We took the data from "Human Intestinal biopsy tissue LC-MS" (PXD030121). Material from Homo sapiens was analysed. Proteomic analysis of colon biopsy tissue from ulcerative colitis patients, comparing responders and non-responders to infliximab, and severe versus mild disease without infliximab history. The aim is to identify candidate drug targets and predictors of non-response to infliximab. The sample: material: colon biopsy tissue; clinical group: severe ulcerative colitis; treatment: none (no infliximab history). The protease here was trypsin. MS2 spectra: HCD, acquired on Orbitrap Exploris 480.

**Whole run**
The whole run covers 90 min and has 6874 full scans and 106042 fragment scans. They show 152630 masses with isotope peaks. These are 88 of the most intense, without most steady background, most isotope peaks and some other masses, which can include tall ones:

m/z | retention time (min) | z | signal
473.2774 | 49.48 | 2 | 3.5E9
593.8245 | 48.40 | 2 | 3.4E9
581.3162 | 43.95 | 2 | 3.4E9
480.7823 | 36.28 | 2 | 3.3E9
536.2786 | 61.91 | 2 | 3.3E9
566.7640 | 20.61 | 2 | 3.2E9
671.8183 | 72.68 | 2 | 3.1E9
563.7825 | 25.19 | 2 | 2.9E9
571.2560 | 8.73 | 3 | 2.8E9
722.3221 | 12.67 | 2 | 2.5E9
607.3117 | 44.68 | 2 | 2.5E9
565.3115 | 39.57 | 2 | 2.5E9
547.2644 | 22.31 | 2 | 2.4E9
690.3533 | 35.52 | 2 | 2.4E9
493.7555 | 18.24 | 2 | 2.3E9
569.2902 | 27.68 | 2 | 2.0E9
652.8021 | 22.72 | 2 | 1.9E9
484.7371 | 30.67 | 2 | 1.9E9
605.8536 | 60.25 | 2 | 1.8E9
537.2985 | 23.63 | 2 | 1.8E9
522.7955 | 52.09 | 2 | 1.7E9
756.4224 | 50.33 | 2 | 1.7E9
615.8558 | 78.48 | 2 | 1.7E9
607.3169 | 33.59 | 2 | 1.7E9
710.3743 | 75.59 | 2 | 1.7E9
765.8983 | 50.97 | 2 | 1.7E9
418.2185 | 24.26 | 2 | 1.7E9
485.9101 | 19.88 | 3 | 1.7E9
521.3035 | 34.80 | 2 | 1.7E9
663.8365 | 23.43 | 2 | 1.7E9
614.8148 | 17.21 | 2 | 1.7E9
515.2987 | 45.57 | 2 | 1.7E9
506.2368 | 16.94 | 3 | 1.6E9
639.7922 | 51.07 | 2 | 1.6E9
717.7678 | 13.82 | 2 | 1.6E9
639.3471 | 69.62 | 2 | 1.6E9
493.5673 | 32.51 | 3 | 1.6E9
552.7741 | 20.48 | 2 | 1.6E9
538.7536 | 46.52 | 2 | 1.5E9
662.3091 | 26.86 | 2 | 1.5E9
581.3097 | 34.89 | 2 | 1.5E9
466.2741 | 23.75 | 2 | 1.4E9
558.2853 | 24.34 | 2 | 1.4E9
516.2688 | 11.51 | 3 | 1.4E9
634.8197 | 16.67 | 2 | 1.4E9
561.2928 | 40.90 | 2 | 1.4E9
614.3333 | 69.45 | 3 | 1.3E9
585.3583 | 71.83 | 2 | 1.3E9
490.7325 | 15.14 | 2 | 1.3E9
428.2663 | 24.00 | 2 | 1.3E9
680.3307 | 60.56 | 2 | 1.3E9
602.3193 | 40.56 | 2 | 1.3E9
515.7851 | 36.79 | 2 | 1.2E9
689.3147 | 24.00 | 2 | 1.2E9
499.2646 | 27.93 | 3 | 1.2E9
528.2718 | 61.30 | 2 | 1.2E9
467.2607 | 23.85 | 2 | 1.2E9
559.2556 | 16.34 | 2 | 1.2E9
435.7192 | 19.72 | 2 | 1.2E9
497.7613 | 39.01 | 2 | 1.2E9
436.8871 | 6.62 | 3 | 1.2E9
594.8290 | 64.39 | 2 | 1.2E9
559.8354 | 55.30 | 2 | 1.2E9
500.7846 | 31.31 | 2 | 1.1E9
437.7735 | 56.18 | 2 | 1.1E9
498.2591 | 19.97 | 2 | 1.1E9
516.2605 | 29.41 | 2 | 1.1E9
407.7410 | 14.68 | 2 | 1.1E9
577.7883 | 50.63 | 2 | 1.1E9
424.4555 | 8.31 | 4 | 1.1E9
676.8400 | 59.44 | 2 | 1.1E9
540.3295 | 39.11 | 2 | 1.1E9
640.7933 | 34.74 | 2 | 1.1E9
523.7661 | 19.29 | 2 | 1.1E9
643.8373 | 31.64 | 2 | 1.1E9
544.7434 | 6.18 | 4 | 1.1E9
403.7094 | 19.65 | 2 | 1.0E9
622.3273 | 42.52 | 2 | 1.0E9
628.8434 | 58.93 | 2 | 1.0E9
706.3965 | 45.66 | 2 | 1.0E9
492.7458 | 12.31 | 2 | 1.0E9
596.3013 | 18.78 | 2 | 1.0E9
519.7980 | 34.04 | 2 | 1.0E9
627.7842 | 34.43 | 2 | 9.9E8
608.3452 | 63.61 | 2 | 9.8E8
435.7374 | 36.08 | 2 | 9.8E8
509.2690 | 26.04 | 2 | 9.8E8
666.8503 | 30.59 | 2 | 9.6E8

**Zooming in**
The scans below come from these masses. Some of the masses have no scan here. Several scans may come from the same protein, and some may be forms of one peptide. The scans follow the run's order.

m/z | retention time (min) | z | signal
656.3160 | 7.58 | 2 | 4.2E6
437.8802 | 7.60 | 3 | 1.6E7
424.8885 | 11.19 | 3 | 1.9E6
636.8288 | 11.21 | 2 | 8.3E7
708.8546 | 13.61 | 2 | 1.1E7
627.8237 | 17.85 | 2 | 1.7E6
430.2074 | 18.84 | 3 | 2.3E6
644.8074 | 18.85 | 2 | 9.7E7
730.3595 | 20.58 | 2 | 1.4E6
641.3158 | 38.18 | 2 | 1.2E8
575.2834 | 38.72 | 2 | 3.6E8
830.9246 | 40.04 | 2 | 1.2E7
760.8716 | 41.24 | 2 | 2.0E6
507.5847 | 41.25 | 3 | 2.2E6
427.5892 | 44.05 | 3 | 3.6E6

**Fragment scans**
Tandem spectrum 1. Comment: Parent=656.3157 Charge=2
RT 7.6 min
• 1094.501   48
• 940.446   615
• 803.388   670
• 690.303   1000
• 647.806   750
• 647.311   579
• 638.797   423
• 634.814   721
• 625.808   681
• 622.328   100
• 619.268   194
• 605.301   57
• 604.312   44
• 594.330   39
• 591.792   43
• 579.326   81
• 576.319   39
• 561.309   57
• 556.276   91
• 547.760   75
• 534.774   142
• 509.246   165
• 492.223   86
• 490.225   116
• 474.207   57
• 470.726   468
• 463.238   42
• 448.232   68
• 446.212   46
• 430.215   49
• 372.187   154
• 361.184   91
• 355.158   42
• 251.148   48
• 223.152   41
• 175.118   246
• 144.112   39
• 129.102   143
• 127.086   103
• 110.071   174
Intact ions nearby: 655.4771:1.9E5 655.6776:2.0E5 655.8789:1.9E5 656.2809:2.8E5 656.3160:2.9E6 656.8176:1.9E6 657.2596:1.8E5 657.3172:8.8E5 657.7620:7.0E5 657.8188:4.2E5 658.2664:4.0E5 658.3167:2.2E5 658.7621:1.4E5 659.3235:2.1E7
Top candidate: EAK[+43.0058]HIAEEADR
Confidence in the match: probable
Alternatives: -
Protein: Tropomyosin alpha-4 chain (TPM4, P67936) (or a close relative)
Marked peaks:
ion	m/z
y1	175.118
y3	361.184
y4	490.225
y5	619.268
y6	690.303
y7	803.388
y8	940.446
y8^2	470.726
y9^2	556.276
y10^2	591.792
b3	372.187
b4	509.246
b5	622.328
y9-NH3^2	547.760
b3-NH3	355.158
b4-NH3	492.223
b5-H2O	604.312
b5-NH3	605.301
a5	594.330
parent-H2O^2	647.311
parent-NH3^2	647.806
int(HI-CO)	223.152
int(HI)	251.148
imm H	110.071

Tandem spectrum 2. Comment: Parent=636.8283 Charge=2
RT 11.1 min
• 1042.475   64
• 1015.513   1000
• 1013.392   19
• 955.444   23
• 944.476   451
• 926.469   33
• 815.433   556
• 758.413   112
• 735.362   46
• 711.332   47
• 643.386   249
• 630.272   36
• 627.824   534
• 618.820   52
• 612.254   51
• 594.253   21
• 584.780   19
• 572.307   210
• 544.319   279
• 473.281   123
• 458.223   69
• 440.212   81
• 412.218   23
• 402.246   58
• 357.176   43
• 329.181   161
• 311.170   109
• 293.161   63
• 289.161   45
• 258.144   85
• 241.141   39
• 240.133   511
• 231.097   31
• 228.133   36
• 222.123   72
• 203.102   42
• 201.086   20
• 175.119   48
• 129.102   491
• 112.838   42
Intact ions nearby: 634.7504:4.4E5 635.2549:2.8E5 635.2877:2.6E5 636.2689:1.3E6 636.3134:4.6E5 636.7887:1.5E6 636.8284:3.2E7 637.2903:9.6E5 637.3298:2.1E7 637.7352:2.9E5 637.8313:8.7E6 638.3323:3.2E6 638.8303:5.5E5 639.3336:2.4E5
Top candidate: EKAEGDVAALNR
Confidence in the match: confident
Alternatives: -
Protein: Tropomyosin alpha-4 chain (TPM4, P67936)
Marked peaks:
ion	m/z
y1	175.119
y2	289.161
y3	402.246
y4	473.281
y5	544.319
y6	643.386
y7	758.413
y8	815.433
y9	944.476
y10	1015.513
y11^2	572.307
b2	258.144
b3	329.181
b4	458.223
b6	630.272
y9-H2O	926.469
b2-H2O	240.133
b3-H2O	311.170
b4-H2O	440.212
b6-H2O	612.254
b7-H2O	711.332
parent-H2O^2	627.824
int(AE)	201.086
int(LN)	228.133
int(DVAA)	357.176

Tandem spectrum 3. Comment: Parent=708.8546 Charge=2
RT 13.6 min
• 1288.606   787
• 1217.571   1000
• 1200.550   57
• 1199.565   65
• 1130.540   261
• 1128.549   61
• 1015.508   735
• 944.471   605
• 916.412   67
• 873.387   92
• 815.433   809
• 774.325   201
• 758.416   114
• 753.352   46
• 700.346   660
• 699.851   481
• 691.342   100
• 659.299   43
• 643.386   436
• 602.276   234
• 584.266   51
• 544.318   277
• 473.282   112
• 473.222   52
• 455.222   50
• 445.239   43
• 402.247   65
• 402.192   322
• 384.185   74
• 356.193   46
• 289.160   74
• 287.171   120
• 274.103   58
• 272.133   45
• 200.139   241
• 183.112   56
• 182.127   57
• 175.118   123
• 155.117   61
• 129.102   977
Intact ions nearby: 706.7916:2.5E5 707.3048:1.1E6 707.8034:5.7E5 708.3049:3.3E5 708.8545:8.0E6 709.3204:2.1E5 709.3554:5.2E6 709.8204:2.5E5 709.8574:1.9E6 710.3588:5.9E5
Top candidate: KASDAEGDVAALNR
Confidence in the match: confident
Alternatives: -
Protein: a variant or close relative of Tropomyosin alpha-4 chain (TPM4, P67936)
Marked peaks:
ion	m/z
y1	175.118
y2	289.160
y3	402.247
y4	473.282
y5	544.318
y6	643.386
y7	758.416
y8	815.433
y9	944.471
y10	1015.508
y11	1130.540
y12	1217.571
y13	1288.606
b2	200.139
b3	287.171
b4	402.192
b6	602.276
b7	659.299
b8	774.325
b9	873.387
b12	1128.549
y2-NH3	272.133
y12-H2O	1199.565
y12-NH3	1200.550
b2-H2O	182.127
b2-NH3	183.112
b4-H2O	384.185
b5-H2O	455.222
b6-H2O	584.266
parent-H2O^2	699.851
parent-NH3^2	700.346
int(ASD)	274.103

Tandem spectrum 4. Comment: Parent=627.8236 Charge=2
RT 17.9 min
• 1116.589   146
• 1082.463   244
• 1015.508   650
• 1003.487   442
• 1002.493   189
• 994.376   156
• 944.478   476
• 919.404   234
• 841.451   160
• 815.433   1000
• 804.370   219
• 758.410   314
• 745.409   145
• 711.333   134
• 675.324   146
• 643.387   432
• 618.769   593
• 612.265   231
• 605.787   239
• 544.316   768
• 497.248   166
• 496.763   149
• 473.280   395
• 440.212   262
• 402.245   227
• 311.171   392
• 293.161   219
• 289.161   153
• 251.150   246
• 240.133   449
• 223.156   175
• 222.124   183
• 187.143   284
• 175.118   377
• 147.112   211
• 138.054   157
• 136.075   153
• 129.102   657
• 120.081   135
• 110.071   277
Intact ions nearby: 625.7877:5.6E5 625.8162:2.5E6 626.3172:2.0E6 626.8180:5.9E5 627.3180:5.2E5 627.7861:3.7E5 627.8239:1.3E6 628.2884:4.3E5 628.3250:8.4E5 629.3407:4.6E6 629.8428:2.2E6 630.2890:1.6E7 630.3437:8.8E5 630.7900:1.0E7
Relative to scan 2, this peptide measures about 18.01 Da lighter. The peaks in common include scan 2's y3, y4, y5, y6, y7, y8, y9 and y10. Shifted by that mass: that scan's b2 to 240.133, b3 to 311.171, b4 to 440.212, b6 to 612.265.
Top candidate: [-18.0106]-EKAEGDVAALNR
Confidence in the match: likely
Alternatives: -
Protein: Tropomyosin alpha-4 chain (TPM4, P67936), if the peptide is right
Marked peaks:
ion	m/z
y1	175.118
y2	289.161
y3	402.245
y4	473.280
y5	544.316
y6	643.387
y7	758.410
y8	815.433
y9	944.478
y10	1015.508
b2	240.133
b3	311.171
b4	440.212
b6	612.265
b7	711.333
b2-H2O	222.124
b3-H2O	293.161

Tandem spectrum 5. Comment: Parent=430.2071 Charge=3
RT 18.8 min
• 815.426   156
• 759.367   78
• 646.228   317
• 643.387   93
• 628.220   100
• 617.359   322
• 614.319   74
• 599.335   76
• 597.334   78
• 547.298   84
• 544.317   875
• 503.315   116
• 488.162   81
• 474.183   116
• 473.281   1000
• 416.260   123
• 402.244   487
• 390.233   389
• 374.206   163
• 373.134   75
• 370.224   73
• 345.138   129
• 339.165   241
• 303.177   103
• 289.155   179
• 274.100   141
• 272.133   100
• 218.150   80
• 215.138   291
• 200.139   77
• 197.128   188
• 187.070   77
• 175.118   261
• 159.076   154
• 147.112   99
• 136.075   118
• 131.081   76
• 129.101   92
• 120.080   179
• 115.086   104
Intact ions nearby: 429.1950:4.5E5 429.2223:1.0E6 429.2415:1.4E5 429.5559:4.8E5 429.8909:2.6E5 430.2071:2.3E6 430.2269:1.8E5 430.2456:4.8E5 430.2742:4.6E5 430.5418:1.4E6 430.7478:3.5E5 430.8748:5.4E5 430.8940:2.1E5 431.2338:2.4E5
Relative to scan 3, the neutral mass is about 128.10 Da lighter. Recurring here: scan 3's y1, y2, y3, y4, y5, y6 and y8. Moved by the same mass: scan 3's b3 to 159.076 (b2 here), b4 to 274.100 (b3 here), b6 to 474.183 (b5 here), b8 to 646.228 (b7 here).
Top candidate: ASDAEGDVAALNR
Confidence in the match: confident
Alternatives: -
Protein: a variant or close relative of Tropomyosin alpha-4 chain (TPM4, P67936)
Marked peaks:
ion	m/z
y1	175.118
y2	289.155
y3	402.244
y4	473.281
y5	544.317
y6	643.387
y8	815.426
b2	159.076
b3	274.100
b4	345.138
b5	474.183
b7	646.228
y2-NH3	272.133
b7-H2O	628.220
a2	131.081
int(DA)	187.070
int(DAEG)	373.134

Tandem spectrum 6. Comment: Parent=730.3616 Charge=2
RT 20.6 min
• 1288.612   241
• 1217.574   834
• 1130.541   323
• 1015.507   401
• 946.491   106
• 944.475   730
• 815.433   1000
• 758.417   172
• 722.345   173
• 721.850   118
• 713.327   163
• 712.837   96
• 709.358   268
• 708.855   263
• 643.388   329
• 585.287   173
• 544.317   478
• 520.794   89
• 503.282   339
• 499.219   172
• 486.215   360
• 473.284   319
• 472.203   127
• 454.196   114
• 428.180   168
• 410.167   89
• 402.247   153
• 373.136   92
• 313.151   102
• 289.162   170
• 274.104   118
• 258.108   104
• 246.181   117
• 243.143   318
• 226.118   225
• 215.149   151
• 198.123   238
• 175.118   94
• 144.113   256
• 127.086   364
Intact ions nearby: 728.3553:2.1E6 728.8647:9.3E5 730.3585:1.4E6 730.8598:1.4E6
Relative to scan 3, the neutral mass is about 43.01 Da heavier. Recurring here: that scan's y6, y7, y8, y9, y10, y11, y12 and y13.
Top candidate: K[+43.0058]ASDAEGDVAALNR
Confidence in the match: possible
Alternatives: [+43.0058]-KASDAEGDVAALNR, unlikely
Protein: a variant or close relative of Tropomyosin alpha-4 chain (TPM4, P67936)
Marked peaks for the first candidate:
ion	m/z
y1	175.118
y2	289.162
y3	402.247
y4	473.284
y5	544.317
y6	643.388
y7	758.417
y8	815.433
y9	944.475
y10	1015.507
y11	1130.541
y12	1217.574
y13	1288.612
b2	243.143
b2-NH3	226.118
b3-NH3	313.151
b4-NH3	428.180
b5-NH3	499.219
a1	144.113
a2	215.149
parent-NH3^2	721.850
int(AEG)	258.108
int(ASD)	274.104
int(DAEG)	373.136

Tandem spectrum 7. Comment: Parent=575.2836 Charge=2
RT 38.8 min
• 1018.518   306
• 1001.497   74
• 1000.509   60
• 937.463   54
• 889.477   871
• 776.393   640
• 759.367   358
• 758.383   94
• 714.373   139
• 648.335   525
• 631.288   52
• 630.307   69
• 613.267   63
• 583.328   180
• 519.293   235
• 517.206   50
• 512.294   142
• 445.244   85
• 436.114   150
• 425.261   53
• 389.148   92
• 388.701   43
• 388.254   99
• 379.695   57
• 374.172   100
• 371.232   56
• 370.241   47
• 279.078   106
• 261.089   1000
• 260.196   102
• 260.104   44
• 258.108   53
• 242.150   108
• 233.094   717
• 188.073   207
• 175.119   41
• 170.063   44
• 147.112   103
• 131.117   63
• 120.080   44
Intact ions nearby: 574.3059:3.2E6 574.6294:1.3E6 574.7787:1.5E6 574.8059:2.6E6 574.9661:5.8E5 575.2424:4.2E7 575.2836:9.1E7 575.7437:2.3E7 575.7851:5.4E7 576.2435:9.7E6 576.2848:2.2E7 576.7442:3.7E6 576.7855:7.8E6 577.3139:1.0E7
Top candidate: MELQEMQLK
Confidence in the match: possible
Alternatives: MEIQEMQLK, possible
Protein: Tropomyosin alpha-4 chain (TPM4, P67936) (or a close relative)
Marked peaks for the first candidate:
ion	m/z
y1	147.112
y2	260.196
y3	388.254
y4	519.293
y5	648.335
y6	776.393
y6^2	388.701
y7	889.477
y7^2	445.244
y8	1018.518
b2	261.089
b3	374.172
y3-H2O	370.241
y6-H2O	758.383
y6-NH3	759.367
y6-H2O^2	379.695
y8-H2O	1000.509
y8-NH3	1001.497
b5-H2O	613.267
a2	233.094
int(LQ)	242.150
int(QE)	258.108
int(MQ)	260.104
int(QEM)	389.148
int(QEMQ)	517.206

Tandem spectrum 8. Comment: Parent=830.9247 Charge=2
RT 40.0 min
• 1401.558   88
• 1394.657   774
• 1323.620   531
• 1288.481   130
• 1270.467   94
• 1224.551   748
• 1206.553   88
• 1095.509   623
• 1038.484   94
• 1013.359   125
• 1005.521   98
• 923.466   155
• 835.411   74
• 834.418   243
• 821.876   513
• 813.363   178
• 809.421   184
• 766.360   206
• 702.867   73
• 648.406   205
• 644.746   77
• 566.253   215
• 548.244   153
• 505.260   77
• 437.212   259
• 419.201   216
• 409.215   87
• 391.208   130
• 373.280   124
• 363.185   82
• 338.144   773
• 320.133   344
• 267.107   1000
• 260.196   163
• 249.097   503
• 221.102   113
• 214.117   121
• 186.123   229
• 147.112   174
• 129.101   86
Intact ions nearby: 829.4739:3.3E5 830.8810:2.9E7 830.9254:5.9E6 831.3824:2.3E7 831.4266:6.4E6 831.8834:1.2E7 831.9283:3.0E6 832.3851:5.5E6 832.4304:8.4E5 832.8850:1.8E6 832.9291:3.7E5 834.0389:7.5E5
Top candidate: NVTNNLK[+43.0058]SLEAASEK
Confidence in the match: possible
Alternatives: -
Protein: Tropomyosin alpha-4 chain (TPM4, P67936), if the peptide is right
Marked peaks:
ion	m/z
y1	147.112
y3	363.185
y5	505.260
y8	834.418
y9	1005.521
b2	214.117
y1-H2O	129.101
b7-H2O	809.421
a2	186.123

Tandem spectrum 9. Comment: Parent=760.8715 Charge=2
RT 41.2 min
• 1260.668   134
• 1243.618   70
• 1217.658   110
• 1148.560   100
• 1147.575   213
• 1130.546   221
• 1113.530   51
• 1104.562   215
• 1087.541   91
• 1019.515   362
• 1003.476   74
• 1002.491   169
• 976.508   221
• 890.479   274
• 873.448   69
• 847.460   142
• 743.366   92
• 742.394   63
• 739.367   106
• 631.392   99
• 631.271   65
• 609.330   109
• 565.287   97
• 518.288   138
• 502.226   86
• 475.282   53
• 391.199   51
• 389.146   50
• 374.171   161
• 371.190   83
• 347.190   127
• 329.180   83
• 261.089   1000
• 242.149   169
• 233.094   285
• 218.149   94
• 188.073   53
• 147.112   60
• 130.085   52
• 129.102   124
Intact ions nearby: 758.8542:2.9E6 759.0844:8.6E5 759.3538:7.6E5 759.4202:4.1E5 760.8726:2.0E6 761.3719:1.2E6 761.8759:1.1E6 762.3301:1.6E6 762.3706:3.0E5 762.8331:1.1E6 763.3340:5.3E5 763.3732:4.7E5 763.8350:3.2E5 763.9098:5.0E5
Top candidate: MELQEMQLK[+43.0058]EAK
Confidence in the match: possible
Alternatives: MEIQEMQLK[+43.0058]EAK, possible
Protein: Tropomyosin alpha-4 chain (TPM4, P67936) (or a close relative)
Marked peaks for the first candidate:
ion	m/z
y1	147.112
y2	218.149
y3	347.190
y4	518.288
y7	890.479
y8	1019.515
y9	1147.575
y10	1260.668
b2	261.089
b3	374.171
b4	502.226
b5	631.271
b8	1003.476
y1-H2O	129.102
y1-NH3	130.085
y3-H2O	329.180
y7-NH3	873.448
y8-NH3	1002.491
y9-NH3	1130.546
y9-H2O^2	565.287
y10-NH3	1243.618
a2	233.094
int(LQ)	242.149
int(ELQ)	371.190
int(QEM)	389.146

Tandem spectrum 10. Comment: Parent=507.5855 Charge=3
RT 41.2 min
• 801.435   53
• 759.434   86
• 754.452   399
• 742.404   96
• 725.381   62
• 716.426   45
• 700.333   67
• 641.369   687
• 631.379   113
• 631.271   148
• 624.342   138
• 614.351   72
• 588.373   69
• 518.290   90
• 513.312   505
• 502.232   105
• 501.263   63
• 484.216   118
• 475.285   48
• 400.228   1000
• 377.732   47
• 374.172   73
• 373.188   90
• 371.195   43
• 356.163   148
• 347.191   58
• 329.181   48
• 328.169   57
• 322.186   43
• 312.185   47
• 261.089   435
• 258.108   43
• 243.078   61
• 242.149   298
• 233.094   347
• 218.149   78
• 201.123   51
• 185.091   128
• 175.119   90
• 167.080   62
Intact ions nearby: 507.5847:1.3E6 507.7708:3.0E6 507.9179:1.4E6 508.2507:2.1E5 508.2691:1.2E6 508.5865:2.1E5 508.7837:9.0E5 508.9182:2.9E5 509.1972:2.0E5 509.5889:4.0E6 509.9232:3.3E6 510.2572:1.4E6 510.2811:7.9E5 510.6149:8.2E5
Top candidate: MELQEMQLK[+43.0058]EAK
Confidence in the match: possible
Alternatives: MEIQEMQLK[+43.0058]EAK, possible
Protein: Tropomyosin alpha-4 chain (TPM4, P67936) (or a close relative)
Marked peaks for the first candidate:
ion	m/z
y2	218.149
y3	347.191
y4	518.290
y5	631.379
y6	759.434
b2	261.089
b3	374.172
b4	502.232
b5	631.271
y2-NH3	201.123
y3-H2O	329.181
y4-NH3	501.263
y5-NH3	614.351
y6-NH3	742.404
b2-H2O	243.078
b3-H2O	356.163
b4-H2O	484.216
a2	233.094
int(MQL)	373.188

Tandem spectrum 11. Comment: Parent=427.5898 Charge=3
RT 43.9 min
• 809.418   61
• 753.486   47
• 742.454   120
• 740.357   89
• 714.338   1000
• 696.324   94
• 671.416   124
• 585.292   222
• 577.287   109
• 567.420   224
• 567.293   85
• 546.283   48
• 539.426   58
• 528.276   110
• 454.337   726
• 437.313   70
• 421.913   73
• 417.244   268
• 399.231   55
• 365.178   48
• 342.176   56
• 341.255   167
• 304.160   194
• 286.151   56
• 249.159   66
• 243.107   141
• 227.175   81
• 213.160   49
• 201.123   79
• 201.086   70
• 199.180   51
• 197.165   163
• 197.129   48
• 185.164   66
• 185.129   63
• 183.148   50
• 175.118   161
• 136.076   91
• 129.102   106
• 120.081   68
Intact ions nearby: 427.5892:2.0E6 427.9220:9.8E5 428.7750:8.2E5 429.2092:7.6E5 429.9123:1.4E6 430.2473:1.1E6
Top candidate: KLVILEGE[-18.0106]LER
Confidence in the match: probable
Alternatives: -
Protein: Tropomyosin alpha-4 chain (TPM4, P67936) (or a close relative)
Marked peaks:
ion	m/z
y1	175.118
y2	304.160
y3	417.244
y4	528.276
y5	585.292
y6	714.338
b3	341.255
b4	454.337
b5	567.420
b7	753.486
y2-H2O	286.151
y3-H2O	399.231
y6-H2O	696.324
y7-H2O	809.418
b4-NH3	437.313
a5	539.426
parent-NH3^3	421.913
int(LV-CO)	185.164
int(IL-CO)	199.180
int(LV)	213.160
int(IL)	227.175

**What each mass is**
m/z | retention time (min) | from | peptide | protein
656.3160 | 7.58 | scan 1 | EAK[+43.0058]HIAEEADR | TPM4 (or a close relative)
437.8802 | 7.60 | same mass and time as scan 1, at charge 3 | EAK[+43.0058]HIAEEADR | TPM4 (or a close relative)
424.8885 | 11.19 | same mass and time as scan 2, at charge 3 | EKAEGDVAALNR | TPM4
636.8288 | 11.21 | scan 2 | EKAEGDVAALNR | TPM4
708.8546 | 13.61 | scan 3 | KASDAEGDVAALNR | a variant or close relative of TPM4
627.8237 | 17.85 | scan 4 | [-18.0106]-EKAEGDVAALNR (uncertain) | TPM4, if the peptide is right
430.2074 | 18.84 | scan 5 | ASDAEGDVAALNR | a variant or close relative of TPM4
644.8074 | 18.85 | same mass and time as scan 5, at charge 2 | ASDAEGDVAALNR | a variant or close relative of TPM4
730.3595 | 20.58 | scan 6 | K[+43.0058]ASDAEGDVAALNR (site uncertain) | a variant or close relative of TPM4
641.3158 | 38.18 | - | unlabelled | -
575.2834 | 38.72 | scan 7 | MELQEMQLK (I or L uncertain) | TPM4 (or a close relative)
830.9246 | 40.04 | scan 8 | NVTNNLK[+43.0058]SLEAASEK (only a guess) | TPM4, if the peptide is right
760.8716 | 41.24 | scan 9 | MELQEMQLK[+43.0058]EAK (I or L uncertain) | TPM4 (or a close relative)
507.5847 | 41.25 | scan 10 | MELQEMQLK[+43.0058]EAK (I or L uncertain) | TPM4 (or a close relative)
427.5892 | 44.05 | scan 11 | KLVILEGE[-18.0106]LER | TPM4 (or a close relative)

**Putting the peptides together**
- Scans 1, 2, 3, 5, 6, 7, 9, 10 and 11: 7 peptides of Tropomyosin alpha-4 chain (TPM4, P67936) or of its close relatives. Scans 4 and 8 may belong here too.